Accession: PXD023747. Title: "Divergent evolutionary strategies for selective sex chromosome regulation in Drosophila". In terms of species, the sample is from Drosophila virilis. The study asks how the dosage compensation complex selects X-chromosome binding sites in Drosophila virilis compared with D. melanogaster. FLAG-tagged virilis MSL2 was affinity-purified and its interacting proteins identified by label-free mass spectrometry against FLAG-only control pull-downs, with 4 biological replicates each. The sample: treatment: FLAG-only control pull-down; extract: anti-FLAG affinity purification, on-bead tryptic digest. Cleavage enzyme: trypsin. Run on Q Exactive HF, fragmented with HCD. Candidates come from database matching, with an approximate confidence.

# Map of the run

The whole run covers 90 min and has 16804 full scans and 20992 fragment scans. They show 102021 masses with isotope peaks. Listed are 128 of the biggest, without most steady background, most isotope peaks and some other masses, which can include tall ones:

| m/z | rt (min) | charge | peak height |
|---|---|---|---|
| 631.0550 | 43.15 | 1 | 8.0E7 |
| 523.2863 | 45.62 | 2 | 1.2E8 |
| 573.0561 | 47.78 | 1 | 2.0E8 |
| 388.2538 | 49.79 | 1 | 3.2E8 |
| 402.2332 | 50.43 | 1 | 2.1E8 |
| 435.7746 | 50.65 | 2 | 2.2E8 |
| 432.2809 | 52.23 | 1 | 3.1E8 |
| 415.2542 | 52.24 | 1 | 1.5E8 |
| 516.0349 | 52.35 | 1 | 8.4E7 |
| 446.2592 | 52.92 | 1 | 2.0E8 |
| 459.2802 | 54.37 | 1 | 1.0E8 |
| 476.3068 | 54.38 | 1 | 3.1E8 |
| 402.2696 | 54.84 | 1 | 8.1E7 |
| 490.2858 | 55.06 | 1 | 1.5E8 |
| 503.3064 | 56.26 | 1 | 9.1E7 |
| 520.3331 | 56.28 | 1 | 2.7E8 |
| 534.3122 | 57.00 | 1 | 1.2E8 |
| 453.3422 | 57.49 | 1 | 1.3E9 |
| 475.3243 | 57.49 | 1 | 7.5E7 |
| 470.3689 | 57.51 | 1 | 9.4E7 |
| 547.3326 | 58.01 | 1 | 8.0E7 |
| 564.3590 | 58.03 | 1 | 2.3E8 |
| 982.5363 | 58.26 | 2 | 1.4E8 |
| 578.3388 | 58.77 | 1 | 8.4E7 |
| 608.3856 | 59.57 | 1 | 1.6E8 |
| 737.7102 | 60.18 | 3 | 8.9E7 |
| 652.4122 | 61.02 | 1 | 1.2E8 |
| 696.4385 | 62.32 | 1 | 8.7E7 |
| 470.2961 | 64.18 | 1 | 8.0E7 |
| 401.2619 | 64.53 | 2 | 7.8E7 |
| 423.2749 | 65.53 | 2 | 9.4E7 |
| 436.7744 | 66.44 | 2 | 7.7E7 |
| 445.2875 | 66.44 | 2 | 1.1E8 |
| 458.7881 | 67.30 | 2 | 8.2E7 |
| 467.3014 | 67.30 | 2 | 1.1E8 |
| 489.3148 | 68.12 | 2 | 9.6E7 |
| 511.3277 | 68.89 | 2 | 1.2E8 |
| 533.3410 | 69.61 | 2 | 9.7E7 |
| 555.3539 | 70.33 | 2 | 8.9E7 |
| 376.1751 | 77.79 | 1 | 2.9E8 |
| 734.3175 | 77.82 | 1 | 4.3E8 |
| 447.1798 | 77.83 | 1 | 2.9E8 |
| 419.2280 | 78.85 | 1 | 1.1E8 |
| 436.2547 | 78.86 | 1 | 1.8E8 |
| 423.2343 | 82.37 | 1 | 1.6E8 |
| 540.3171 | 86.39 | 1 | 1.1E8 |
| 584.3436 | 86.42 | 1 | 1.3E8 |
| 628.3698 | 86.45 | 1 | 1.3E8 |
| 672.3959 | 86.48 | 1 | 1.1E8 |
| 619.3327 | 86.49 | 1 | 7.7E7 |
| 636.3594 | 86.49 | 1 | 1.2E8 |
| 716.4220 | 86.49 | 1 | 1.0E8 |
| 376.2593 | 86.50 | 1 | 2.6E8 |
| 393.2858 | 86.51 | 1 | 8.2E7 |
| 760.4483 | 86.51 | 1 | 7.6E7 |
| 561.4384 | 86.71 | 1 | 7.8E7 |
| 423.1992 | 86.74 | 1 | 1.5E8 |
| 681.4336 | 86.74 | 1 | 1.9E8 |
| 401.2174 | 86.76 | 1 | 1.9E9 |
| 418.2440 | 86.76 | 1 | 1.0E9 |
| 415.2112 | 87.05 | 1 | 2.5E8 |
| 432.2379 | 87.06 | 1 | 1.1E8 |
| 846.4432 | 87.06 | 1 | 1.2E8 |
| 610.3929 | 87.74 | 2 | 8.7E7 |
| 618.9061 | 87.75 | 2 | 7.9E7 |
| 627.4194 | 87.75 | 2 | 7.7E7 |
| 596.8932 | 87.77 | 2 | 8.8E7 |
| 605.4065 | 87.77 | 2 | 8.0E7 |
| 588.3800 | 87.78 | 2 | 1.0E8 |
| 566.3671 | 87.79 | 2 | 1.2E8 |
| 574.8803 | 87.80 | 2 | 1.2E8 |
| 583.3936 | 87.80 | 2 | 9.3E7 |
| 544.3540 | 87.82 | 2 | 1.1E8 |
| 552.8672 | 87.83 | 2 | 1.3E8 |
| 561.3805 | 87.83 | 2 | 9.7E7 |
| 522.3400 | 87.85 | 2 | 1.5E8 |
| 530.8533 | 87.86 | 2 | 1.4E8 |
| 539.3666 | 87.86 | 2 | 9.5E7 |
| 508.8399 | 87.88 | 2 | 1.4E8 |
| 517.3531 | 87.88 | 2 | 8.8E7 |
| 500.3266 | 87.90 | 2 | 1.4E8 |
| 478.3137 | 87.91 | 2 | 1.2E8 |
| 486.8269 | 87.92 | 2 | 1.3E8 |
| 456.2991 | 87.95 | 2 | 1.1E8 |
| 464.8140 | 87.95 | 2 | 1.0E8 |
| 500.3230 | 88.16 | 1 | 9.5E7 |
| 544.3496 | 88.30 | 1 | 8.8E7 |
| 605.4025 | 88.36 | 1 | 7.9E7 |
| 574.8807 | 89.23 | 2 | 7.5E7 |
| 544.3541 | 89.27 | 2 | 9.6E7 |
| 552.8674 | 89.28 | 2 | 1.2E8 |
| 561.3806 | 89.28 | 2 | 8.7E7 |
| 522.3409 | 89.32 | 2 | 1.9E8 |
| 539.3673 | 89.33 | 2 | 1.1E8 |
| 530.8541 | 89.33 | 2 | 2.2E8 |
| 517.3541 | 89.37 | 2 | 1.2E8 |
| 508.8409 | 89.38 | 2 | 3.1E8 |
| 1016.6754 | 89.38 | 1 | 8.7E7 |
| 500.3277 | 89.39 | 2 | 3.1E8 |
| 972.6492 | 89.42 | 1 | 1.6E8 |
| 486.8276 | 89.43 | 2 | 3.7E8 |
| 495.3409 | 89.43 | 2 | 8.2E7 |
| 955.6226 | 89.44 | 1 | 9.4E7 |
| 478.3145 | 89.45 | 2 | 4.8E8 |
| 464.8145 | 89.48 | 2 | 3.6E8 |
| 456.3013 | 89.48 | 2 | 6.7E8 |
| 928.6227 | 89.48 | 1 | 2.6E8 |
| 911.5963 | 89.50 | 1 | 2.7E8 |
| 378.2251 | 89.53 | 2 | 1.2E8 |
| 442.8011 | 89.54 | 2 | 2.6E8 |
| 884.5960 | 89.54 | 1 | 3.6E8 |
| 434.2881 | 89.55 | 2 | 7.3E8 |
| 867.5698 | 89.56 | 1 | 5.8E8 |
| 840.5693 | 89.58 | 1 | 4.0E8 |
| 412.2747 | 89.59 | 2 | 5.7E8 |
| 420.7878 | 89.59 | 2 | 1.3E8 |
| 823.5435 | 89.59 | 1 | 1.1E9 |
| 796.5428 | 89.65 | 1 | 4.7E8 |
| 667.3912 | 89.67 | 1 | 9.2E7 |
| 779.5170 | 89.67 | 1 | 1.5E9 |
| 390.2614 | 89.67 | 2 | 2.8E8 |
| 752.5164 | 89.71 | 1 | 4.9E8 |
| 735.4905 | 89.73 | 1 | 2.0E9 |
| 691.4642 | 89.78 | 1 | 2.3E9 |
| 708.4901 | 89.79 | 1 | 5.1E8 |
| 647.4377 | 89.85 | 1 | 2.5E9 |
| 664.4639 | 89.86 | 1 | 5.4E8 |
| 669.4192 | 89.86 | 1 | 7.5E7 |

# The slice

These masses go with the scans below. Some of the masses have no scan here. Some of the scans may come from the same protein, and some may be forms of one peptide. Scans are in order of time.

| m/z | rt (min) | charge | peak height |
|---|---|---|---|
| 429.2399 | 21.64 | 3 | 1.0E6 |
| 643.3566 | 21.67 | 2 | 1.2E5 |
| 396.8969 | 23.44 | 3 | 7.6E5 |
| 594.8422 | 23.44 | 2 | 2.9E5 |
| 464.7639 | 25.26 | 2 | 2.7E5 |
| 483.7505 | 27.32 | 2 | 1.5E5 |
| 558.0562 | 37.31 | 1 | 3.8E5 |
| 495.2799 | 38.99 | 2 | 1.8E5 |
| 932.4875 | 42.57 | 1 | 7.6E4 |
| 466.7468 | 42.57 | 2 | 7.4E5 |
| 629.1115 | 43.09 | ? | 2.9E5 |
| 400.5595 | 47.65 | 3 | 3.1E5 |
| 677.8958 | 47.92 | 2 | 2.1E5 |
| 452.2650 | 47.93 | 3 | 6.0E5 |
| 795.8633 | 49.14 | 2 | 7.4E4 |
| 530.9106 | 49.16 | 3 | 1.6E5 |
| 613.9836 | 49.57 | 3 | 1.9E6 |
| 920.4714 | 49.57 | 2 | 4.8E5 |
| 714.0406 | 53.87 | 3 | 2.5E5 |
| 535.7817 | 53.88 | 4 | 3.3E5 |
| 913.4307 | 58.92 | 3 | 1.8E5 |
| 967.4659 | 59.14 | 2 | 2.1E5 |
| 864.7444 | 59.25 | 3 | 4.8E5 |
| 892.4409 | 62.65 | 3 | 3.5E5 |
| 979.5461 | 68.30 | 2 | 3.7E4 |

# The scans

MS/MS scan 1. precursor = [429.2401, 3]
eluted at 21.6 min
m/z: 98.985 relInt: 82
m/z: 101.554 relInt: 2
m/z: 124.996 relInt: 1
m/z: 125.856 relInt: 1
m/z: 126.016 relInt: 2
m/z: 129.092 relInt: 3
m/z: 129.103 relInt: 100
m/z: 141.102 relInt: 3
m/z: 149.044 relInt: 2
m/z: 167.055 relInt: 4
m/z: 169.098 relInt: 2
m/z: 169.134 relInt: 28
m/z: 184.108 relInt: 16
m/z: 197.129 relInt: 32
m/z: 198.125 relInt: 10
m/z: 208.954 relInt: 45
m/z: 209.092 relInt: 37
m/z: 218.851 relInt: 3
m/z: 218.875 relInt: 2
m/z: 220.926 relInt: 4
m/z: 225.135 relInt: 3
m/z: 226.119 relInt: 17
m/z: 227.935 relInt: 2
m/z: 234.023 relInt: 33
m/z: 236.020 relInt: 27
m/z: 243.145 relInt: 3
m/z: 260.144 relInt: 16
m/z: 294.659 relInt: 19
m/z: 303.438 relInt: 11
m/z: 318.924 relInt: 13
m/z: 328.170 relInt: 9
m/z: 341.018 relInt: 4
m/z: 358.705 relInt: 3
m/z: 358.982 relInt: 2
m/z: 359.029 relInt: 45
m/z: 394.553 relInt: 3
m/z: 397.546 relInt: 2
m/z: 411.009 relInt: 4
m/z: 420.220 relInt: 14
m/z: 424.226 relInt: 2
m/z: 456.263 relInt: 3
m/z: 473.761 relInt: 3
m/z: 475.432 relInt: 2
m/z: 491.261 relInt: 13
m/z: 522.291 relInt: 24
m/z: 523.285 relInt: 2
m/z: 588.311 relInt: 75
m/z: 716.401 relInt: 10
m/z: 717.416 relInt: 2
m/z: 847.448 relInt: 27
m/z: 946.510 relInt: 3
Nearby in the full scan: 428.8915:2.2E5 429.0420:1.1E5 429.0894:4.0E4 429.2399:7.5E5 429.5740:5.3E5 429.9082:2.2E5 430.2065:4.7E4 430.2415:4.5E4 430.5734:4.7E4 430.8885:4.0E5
First choice: NKPVMKPASGTR
Estimated probability: 0.99
Source protein: J domain-containing protein (Dvir\GJ17778, B4LTL8)
Assignments: 225.135: b2-H2O; 226.119: b2-NH3; 243.145: b2; 294.659: y6 2+; 328.170: PVM internal; 358.705: y7 2+; 420.220: y4; 424.226: y8 2+; 456.263: KPVM internal; 473.761: y9 2+; 491.261: y5; 522.291: y10 2+; 588.311: y6; 716.401: y7; 847.448: y8; 946.510: y9

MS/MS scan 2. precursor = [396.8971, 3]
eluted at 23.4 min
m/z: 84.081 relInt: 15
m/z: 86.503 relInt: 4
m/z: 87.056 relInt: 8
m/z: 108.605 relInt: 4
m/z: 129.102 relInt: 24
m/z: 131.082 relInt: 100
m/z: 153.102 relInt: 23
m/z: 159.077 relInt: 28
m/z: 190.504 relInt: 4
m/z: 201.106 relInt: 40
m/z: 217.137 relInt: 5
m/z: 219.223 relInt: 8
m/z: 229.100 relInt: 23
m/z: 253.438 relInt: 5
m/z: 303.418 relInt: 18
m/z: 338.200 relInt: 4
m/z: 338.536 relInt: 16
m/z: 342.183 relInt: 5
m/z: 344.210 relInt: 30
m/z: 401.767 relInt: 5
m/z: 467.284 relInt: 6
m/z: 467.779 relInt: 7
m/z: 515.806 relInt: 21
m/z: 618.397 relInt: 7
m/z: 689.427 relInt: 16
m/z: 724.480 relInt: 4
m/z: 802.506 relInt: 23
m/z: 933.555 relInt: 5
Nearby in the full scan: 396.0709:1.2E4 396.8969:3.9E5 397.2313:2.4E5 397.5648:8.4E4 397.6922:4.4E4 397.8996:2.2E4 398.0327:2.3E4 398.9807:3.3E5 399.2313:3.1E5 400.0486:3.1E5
First choice: SAPMLATNKKK
Estimated probability: 0.99
Source protein: Serine/threonine-protein phosphatase (Dvir\GJ14803, B4MEF0)
Assignments: 84.081: imm(K-NH3); 87.056: imm(N); 129.102: y1-H2O; 131.082: a2; 159.077: b2; 201.106: PM-CO internal; 229.100: PM internal; 342.183: PML internal; 344.210: y9 3+; 401.767: y7 2+; 467.284: y8 2+; 515.806: y9 2+; 618.397: y5; 689.427: y6; 802.506: y7; 933.555: y8

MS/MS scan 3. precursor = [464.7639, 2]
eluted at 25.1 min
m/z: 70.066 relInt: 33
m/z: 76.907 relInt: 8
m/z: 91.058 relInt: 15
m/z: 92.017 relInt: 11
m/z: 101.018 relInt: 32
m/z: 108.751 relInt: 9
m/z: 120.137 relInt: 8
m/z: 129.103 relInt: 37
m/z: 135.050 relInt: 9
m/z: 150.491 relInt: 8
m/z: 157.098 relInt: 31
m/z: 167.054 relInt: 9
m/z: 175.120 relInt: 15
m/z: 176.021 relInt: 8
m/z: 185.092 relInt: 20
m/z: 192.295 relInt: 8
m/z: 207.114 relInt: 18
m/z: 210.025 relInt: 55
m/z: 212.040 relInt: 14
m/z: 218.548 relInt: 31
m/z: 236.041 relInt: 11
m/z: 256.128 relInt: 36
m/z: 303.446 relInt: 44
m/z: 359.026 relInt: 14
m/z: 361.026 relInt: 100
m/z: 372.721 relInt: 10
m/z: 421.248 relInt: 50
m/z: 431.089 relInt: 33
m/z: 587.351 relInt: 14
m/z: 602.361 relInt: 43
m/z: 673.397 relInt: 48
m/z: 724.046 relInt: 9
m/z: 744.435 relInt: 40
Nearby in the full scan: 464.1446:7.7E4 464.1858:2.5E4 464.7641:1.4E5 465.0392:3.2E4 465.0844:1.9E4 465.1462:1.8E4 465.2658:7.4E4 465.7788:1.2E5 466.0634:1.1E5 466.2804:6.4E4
First choice: SPAAGLKER
Estimated probability: 0.90
Source protein: Probable ribosome biogenesis protein RLP24 (Dvir\GJ23794, B4LXL1)
Assignments: 70.066: imm(P); 157.098: a2; 175.120: y1; 185.092: b2; 256.128: b3; 372.721: y7 2+; 421.248: y8 2+; 602.361: y5; 673.397: y6; 744.435: y7

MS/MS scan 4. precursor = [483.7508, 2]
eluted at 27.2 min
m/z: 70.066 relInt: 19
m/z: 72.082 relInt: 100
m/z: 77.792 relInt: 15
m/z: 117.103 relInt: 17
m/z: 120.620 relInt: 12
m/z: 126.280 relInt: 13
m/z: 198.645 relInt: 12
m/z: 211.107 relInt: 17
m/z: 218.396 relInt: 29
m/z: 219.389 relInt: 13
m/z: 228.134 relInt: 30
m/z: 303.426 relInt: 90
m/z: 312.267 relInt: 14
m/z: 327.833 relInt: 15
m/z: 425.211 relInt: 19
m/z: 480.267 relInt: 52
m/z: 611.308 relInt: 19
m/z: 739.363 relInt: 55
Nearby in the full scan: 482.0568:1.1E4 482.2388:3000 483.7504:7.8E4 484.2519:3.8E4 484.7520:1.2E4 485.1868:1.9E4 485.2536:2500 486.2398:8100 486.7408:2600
First choice: VQQMPHAR
Estimated probability: 0.85
Source protein: J domain-containing protein (Dvir\GJ17778, B4LTL8)
Assignments: 70.066: imm(P); 72.082: imm(V); 211.107: b2-NH3; 228.134: b2; 480.267: y4; 611.308: y5; 739.363: y6

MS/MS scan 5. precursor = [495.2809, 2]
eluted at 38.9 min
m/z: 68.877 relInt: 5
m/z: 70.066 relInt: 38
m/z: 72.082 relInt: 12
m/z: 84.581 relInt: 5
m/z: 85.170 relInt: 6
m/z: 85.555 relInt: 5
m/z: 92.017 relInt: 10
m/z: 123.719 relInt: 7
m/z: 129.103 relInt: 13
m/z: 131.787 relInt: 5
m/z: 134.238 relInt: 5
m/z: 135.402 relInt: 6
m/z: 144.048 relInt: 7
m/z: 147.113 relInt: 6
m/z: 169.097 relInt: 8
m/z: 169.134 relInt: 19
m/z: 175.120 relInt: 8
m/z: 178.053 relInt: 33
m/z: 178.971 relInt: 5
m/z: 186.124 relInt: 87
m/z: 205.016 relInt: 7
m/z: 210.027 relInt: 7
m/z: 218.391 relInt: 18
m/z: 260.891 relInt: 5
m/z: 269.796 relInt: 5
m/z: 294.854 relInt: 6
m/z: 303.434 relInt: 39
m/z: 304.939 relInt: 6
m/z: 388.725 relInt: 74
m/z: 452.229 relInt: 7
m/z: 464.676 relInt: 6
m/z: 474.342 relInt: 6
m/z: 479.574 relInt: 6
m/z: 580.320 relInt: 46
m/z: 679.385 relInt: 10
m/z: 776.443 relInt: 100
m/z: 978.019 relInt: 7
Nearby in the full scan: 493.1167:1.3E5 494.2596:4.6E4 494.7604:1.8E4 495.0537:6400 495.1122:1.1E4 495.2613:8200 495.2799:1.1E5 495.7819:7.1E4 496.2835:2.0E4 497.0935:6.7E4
First choice: NVPVKYNR
Estimated probability: 0.98
Source protein: Probable ribosome biogenesis protein RLP24 (Dvir\GJ23794, B4LXL1)
Assignments: 70.066: imm(P); 72.082: imm(V); 175.120: y1; 186.124: a2; 388.725: y6 2+; 452.229: y3; 580.320: y4; 679.385: y5; 776.443: y6

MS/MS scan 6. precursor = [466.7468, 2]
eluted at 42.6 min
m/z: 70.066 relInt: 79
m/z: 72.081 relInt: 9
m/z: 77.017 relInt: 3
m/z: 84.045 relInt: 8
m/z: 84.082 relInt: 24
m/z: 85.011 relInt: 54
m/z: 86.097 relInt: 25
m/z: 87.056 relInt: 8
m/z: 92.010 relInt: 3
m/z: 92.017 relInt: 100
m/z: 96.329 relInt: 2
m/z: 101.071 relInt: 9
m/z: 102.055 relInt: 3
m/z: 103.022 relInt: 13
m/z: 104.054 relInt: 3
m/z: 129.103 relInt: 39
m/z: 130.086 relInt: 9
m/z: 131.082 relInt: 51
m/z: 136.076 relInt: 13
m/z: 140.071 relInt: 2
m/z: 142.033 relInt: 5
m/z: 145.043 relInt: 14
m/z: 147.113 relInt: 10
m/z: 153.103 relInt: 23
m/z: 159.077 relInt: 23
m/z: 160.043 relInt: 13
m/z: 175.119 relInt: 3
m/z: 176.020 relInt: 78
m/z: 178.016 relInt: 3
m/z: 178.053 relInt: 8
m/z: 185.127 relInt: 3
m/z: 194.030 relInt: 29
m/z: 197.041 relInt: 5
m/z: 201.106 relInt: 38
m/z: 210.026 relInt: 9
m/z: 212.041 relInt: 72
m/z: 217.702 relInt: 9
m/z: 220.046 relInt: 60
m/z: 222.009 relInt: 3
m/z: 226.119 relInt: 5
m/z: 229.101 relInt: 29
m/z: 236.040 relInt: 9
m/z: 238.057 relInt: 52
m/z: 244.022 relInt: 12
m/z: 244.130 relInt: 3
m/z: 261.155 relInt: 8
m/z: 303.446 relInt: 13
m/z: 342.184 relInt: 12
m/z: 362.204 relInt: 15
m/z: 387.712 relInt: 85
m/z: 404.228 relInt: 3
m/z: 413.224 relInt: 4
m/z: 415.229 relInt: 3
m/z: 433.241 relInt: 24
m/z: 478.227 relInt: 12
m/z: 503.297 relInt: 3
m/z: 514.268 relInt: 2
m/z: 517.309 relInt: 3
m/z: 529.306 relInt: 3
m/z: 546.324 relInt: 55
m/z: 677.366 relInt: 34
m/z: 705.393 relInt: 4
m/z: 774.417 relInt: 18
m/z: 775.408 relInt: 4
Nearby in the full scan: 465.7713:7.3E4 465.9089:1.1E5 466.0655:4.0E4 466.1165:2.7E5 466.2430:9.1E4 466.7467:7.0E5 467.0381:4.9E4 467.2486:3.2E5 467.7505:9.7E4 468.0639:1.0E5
Against scan 2, this peptide measures about 256.19 Da lighter. Recurring here: scan 2's b2. Shifted by that mass, divided by the ion's charge: scan 2's y5 to 362.204 (y3 here), y6 to 433.241 (y4 here), y7 to 546.324 (y5 here), y8 to 677.366 (y6 here), y9 2+ to 387.712 (y7 2+ here).
First choice: SAPMLATNK
Estimated probability: 0.99
Source protein: Serine/threonine-protein phosphatase (Dvir\GJ14803, B4MEF0)
Assignments: 70.066: imm(P); 84.082: imm(K-NH3); 86.097: imm(L/I); 87.056: imm(N); 104.054: imm(M); 129.103: y1-H2O; 130.086: y1-NH3; 131.082: a2; 147.113: y1; 159.077: b2; 244.130: y2-NH3; 261.155: y2; 342.184: PML internal; 362.204: y3; 387.712: y7 2+; 413.224: APML internal; 415.229: y4-H2O; 433.241: y4; 514.268: PMLAT internal; 546.324: y5; 677.366: y6; 774.417: y7

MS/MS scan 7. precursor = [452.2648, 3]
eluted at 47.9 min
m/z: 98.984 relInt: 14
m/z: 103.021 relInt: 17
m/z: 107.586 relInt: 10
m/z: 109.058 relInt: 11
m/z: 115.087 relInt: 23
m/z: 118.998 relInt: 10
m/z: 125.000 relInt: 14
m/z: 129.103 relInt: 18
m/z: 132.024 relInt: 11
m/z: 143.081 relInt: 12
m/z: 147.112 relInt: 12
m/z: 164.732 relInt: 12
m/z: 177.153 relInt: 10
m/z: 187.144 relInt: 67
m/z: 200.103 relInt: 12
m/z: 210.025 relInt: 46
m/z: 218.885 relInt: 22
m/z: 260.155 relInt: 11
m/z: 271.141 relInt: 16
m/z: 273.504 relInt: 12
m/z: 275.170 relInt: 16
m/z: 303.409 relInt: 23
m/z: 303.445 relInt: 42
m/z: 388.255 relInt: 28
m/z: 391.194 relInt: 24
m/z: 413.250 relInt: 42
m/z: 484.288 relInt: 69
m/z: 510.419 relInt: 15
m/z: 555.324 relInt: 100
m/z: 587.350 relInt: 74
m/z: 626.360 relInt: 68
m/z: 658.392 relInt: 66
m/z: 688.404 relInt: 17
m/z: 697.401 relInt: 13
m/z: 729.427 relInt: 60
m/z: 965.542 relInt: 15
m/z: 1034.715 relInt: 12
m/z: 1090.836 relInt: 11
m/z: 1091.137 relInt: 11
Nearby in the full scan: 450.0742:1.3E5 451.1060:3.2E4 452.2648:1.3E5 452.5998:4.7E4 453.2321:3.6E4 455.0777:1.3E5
First choice: KAAAAAAAAAAQLGAK
Estimated probability: 0.99
Source protein: Pescadillo homolog (GJ14807, B4LQD0)
Assignments: 115.087: AA-CO internal; 129.103: y1-H2O; 143.081: AA internal; 147.112: y1; 200.103: AQ internal; 271.141: AAQ internal; 275.170: y3; 388.255: y4; 413.250: b5; 484.288: b6; 555.324: b7; 587.350: y6; 626.360: b8; 658.392: y7; 697.401: b9; 729.427: y8

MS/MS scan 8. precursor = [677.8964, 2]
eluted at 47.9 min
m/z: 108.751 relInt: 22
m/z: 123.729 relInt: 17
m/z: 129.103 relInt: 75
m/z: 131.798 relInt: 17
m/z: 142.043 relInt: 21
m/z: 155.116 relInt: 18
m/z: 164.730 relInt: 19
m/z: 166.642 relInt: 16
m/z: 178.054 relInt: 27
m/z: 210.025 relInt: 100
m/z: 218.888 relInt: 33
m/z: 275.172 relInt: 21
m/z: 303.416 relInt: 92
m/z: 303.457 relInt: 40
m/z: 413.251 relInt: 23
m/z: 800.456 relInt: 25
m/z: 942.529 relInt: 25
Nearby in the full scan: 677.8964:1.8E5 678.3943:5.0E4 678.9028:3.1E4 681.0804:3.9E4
First choice: KAAAAAAAAAAQLGAK
Estimated probability: 0.60
Source protein: Pescadillo homolog (GJ14807, B4LQD0), if the peptide is right
Assignments: 129.103: y1-H2O; 275.172: y3; 413.251: b5; 800.456: y9; 942.529: y11

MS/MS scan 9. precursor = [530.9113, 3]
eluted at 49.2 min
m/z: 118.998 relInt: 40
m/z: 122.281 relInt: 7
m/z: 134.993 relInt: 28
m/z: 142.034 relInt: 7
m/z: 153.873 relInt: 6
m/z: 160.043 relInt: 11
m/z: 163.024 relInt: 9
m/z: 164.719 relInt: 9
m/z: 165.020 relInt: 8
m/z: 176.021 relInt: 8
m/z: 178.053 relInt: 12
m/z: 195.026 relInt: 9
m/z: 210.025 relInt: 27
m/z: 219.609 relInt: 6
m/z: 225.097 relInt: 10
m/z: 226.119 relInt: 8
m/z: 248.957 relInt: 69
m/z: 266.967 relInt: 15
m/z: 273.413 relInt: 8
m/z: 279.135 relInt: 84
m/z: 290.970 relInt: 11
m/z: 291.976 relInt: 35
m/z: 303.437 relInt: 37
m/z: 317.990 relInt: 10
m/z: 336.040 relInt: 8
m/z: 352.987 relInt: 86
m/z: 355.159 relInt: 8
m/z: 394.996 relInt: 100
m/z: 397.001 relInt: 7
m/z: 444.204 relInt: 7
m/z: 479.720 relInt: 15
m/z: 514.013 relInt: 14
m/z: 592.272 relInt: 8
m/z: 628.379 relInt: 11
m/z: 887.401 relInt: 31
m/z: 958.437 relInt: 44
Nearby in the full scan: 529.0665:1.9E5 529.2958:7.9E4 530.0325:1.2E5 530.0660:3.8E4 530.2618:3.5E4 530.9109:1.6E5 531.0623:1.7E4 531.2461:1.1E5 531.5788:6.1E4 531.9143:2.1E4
First choice: SHYRDLDAPQEPY
Estimated probability: 0.90
Source protein: Serrate RNA effector molecule homolog (Dvir\GJ20888, A0A0Q9W2T8)
Assignments: 225.097: b2; 279.135: y2; 355.159: PQE internal; 444.204: b7 2+; 479.720: b8 2+; 592.272: b10 2+; 887.401: b7; 958.437: b8

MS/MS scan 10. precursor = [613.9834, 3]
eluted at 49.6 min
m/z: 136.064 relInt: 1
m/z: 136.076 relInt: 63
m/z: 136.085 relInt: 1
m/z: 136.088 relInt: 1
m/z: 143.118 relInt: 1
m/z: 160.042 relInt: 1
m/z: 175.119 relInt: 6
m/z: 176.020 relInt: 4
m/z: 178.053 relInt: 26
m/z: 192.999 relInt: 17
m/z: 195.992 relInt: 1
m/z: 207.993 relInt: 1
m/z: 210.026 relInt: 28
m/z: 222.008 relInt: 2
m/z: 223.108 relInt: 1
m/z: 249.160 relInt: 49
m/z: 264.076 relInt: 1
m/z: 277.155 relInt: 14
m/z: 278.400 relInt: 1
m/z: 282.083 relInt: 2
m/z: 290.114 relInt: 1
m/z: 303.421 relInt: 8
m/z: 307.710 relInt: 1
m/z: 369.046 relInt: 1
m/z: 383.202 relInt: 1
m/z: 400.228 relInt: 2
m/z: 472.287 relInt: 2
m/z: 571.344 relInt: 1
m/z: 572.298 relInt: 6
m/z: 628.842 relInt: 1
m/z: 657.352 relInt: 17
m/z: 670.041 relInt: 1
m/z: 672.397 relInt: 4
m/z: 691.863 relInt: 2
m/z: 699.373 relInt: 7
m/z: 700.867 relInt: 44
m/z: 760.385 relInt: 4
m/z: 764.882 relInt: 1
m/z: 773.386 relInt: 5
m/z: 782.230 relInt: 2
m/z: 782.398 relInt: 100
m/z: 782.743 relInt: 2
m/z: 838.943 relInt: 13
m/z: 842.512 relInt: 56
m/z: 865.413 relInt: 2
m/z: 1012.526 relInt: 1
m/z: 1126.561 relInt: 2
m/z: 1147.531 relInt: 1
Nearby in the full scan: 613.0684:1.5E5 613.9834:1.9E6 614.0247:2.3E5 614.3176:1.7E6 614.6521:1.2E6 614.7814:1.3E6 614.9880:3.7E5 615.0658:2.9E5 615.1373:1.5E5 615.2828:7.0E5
First choice: YLYSGINSSRPTTPQR
Estimated probability: 0.99
Source protein: Serine/threonine-protein phosphatase (Dvir\GJ14803, B4MEF0)
Assignments: 136.076: imm(Y); 175.119: y1; 249.160: a2; 277.155: b2; 383.202: y3-NH3; 400.228: y3; 572.298: y10 2+; 628.842: y11 2+; 657.352: y12 2+; 691.863: y13-H2O 2+; 699.373: y6; 700.867: y13 2+; 760.385: b14-H2O 2+; 773.386: y14-H2O 2+; 782.398: y14 2+; 838.943: y15 2+; 1012.526: y9-NH3; 1126.561: y10-NH3

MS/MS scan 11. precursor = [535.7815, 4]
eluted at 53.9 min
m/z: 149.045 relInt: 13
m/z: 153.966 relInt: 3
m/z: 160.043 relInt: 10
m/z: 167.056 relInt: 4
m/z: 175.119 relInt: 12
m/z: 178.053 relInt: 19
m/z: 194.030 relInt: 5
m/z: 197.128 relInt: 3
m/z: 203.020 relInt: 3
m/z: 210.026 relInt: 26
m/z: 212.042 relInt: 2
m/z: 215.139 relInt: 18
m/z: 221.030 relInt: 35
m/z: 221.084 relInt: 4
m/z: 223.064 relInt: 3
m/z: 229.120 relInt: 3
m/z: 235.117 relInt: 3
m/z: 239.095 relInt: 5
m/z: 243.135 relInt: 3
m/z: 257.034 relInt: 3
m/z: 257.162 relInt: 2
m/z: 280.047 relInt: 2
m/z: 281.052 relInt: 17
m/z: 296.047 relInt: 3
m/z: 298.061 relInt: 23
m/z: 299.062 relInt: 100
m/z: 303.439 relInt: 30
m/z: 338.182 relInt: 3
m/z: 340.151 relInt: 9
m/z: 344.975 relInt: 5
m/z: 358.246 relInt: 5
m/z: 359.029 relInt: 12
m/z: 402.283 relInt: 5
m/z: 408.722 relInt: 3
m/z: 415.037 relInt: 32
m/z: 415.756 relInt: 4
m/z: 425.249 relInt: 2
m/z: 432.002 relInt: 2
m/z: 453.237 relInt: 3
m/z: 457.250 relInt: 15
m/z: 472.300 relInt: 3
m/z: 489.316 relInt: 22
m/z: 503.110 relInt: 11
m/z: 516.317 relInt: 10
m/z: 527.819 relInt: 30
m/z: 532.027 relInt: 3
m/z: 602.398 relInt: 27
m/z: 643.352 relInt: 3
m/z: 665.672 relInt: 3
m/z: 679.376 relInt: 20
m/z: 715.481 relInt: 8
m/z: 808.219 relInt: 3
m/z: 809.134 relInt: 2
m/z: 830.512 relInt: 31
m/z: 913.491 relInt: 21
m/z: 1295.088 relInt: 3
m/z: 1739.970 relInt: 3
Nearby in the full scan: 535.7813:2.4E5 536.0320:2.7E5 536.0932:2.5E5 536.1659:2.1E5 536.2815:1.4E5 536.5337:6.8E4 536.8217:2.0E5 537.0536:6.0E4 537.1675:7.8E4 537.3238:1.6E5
First choice: KQEEKVEDGALPHYLLDR
Estimated probability: 0.90
Source protein: Ribosome biogenesis protein NSA2 homolog (Dvir\GJ21832, B4LR27)
Assignments: 175.119: y1; 257.162: b2; 408.722: y6 2+; 457.250: y7 2+; 516.317: y4; 643.352: b5; 679.376: y5; 913.491: y7

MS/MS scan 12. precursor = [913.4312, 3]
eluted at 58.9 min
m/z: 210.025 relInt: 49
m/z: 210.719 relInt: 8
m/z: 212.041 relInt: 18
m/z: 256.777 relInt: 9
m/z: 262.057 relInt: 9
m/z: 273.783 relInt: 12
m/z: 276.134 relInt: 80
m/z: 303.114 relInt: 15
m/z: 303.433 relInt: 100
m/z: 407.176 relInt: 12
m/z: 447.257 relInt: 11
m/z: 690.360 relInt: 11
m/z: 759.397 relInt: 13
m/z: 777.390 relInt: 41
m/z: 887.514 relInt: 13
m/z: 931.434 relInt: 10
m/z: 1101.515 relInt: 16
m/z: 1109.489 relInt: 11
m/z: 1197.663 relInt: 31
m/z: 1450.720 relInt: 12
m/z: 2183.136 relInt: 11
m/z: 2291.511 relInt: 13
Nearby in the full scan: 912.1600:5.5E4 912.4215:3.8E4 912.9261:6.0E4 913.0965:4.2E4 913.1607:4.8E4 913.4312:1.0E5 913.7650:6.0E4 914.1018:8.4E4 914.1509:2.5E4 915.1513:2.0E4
First choice: FQMIQQTVC[Carbamidomethyl]DEC[Carbamidomethyl]PNVKLVNEER isolated at M+1
Estimated probability: 0.60
Source protein: J domain-containing protein (Dvir\GJ17778, B4LTL8), if the peptide is right
Assignments: 276.134: b2; 407.176: b3; 759.397: y6; 1197.663: y10

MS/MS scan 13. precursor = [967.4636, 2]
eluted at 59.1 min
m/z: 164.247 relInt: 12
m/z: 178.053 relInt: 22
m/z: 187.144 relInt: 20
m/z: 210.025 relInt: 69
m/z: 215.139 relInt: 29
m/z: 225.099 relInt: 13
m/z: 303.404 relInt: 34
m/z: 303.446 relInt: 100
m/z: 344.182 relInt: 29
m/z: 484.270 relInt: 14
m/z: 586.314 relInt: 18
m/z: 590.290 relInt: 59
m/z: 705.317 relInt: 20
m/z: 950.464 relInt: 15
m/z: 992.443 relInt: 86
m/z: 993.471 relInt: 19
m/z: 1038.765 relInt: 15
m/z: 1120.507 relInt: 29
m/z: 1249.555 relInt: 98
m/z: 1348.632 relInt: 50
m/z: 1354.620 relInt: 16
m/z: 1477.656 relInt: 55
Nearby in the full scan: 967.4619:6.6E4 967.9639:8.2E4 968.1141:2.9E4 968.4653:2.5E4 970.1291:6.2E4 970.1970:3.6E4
First choice: TLEIEVEQGMVDGQETR
Estimated probability: 0.99
Source protein: J domain-containing protein (Dvir\GJ17778, B4LTL8)
Assignments: 187.144: a2; 215.139: b2; 344.182: b3; 586.314: b5; 590.290: y5; 705.317: y6; 992.443: y9; 1120.507: y10; 1249.555: y11; 1348.632: y12; 1477.656: y13

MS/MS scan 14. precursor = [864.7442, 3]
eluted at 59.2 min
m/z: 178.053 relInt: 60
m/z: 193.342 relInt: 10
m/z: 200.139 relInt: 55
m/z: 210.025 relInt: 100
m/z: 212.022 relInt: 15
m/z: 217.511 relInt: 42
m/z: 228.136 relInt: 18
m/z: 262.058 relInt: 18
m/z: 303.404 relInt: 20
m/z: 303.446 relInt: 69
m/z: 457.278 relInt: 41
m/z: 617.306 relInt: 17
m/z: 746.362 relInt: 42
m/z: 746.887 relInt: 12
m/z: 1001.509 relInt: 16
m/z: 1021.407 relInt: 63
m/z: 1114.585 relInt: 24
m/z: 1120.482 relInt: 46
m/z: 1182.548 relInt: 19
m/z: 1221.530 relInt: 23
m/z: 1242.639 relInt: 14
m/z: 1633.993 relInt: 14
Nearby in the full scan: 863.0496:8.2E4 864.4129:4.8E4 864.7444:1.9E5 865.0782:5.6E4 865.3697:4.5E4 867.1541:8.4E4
First choice: NLGPGRFQMIQQTVC[Carbamidomethyl]DEC[Carbamidomethyl]PNVK isolated at M+1
Estimated probability: 0.90
Source protein: J domain-containing protein (Dvir\GJ17778, B4LTL8)
Assignments: 200.139: a2; 228.136: b2; 457.278: y4; 617.306: y5; 746.362: y6; 1001.509: b9; 1021.407: y8; 1114.585: b10; 1120.482: y9; 1182.548: y20 2+; 1221.530: y10; 1242.639: b11

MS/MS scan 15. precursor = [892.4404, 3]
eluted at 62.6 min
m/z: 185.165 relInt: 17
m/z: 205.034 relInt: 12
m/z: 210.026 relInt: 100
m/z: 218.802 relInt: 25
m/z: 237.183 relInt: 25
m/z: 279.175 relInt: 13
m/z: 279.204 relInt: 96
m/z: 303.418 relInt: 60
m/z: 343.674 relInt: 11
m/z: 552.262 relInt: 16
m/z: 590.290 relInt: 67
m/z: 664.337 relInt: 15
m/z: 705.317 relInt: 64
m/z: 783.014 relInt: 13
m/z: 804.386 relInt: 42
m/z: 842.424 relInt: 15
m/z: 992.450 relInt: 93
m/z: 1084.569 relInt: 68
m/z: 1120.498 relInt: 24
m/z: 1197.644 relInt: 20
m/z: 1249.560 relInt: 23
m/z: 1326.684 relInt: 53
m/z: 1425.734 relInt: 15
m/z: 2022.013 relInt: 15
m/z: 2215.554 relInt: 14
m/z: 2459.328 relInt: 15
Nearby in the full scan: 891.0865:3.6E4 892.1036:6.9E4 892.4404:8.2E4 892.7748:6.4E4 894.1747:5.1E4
First choice: LVNEERTLEIEVEQGMVDGQETR isolated at M+1
Estimated probability: 0.90
Source protein: J domain-containing protein (Dvir\GJ17778, B4LTL8)
Assignments: 185.165: a2; 590.290: y5; 705.317: y6; 804.386: y7; 842.424: b7; 992.450: y9; 1084.569: b9; 1120.498: y10; 1197.644: b10; 1249.560: y11; 1326.684: b11; 1425.734: b12

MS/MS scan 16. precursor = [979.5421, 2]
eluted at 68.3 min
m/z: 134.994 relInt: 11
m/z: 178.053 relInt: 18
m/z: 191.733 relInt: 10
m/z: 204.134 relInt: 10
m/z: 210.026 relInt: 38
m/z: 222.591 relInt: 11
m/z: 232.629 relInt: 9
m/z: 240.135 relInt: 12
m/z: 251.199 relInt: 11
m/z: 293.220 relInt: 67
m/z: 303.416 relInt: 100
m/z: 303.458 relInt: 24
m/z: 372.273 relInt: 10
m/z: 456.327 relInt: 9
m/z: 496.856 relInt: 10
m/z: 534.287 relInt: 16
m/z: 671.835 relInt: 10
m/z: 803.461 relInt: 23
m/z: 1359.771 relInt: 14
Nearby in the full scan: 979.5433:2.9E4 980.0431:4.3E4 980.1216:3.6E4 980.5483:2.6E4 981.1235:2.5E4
First choice: GTVIEVNISELGLVTQTGK
Estimated probability: 0.60
Source protein: Ribosome biogenesis protein NSA2 homolog (Dvir\GJ21832, B4LR27), if the peptide is right
Assignments: 204.134: y2; 240.135: b3-H2O; 534.287: y5; 803.461: y8; 1359.771: y13

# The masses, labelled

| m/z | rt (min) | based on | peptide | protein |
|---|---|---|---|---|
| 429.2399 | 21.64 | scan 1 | NKPVMKPASGTR | J domain-containing protein (B4LTL8) |
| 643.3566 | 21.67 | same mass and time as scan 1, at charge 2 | NKPVMKPASGTR | J domain-containing protein (B4LTL8) |
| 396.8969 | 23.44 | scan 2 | SAPMLATNKKK | Serine/threonine-protein phosphatase (B4MEF0) |
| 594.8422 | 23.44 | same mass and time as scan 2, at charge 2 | SAPMLATNKKK | Serine/threonine-protein phosphatase (B4MEF0) |
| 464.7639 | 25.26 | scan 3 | SPAAGLKER | Probable ribosome biogenesis protein RLP24 (B4LXL1) |
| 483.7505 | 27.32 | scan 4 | VQQMPHAR | J domain-containing protein (B4LTL8) |
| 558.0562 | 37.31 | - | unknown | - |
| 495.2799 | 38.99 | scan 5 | NVPVKYNR | Probable ribosome biogenesis protein RLP24 (B4LXL1) |
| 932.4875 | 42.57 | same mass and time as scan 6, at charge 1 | SAPMLATNK | Serine/threonine-protein phosphatase (B4MEF0) |
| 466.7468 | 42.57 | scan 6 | SAPMLATNK | Serine/threonine-protein phosphatase (B4MEF0) |
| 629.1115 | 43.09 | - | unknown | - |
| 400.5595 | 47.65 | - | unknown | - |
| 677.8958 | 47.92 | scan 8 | KAAAAAAAAAAQLGAK (uncertain) | GJ14807, if the peptide is right |
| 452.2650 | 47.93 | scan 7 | KAAAAAAAAAAQLGAK | GJ14807 |
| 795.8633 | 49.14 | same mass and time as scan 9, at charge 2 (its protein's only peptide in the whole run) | SHYRDLDAPQEPY | Serrate RNA effector molecule homolog (A0A0Q9W2T8) (rests on one peptide) |
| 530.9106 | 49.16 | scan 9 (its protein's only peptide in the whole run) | SHYRDLDAPQEPY | Serrate RNA effector molecule homolog (A0A0Q9W2T8) (rests on one peptide) |
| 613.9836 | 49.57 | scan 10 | YLYSGINSSRPTTPQR | Serine/threonine-protein phosphatase (B4MEF0) |
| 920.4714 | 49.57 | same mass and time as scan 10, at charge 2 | YLYSGINSSRPTTPQR | Serine/threonine-protein phosphatase (B4MEF0) |
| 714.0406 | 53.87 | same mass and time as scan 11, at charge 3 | KQEEKVEDGALPHYLLDR | Ribosome biogenesis protein NSA2 homolog (B4LR27) |
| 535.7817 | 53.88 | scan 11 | KQEEKVEDGALPHYLLDR | Ribosome biogenesis protein NSA2 homolog (B4LR27) |
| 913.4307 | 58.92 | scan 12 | FQMIQQTVC[Carbamidomethyl]DEC[Carbamidomethyl]PNVKLVNEER isolated at M+1 (uncertain) | J domain-containing protein (B4LTL8), if the peptide is right |
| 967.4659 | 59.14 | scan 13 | TLEIEVEQGMVDGQETR | J domain-containing protein (B4LTL8) |
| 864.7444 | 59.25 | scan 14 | NLGPGRFQMIQQTVC[Carbamidomethyl]DEC[Carbamidomethyl]PNVK isolated at M+1 | J domain-containing protein (B4LTL8) |
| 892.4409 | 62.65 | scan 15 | LVNEERTLEIEVEQGMVDGQETR isolated at M+1 | J domain-containing protein (B4LTL8) |
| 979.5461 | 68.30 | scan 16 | GTVIEVNISELGLVTQTGK (uncertain) | Ribosome biogenesis protein NSA2 homolog (B4LR27), if the peptide is right |

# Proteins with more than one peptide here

- Scans 1, 4, 13, 14 and 15: 5 peptides of J domain-containing protein (Dvir\GJ17778, B4LTL8). These scans cover residues 156-167, 179-223 and 243-250 of its 355 residues. Scan 12 may belong here too.
- Scans 2, 6 and 10: 3 peptides of Serine/threonine-protein phosphatase (Dvir\GJ14803, B4MEF0). These scans cover residues 420-446 of its 446 residues.
- Scans 3 and 5: 2 peptides of Probable ribosome biogenesis protein RLP24 (Dvir\GJ23794, B4LXL1). These scans cover residues 76-83 and 136-144 of its 191 residues.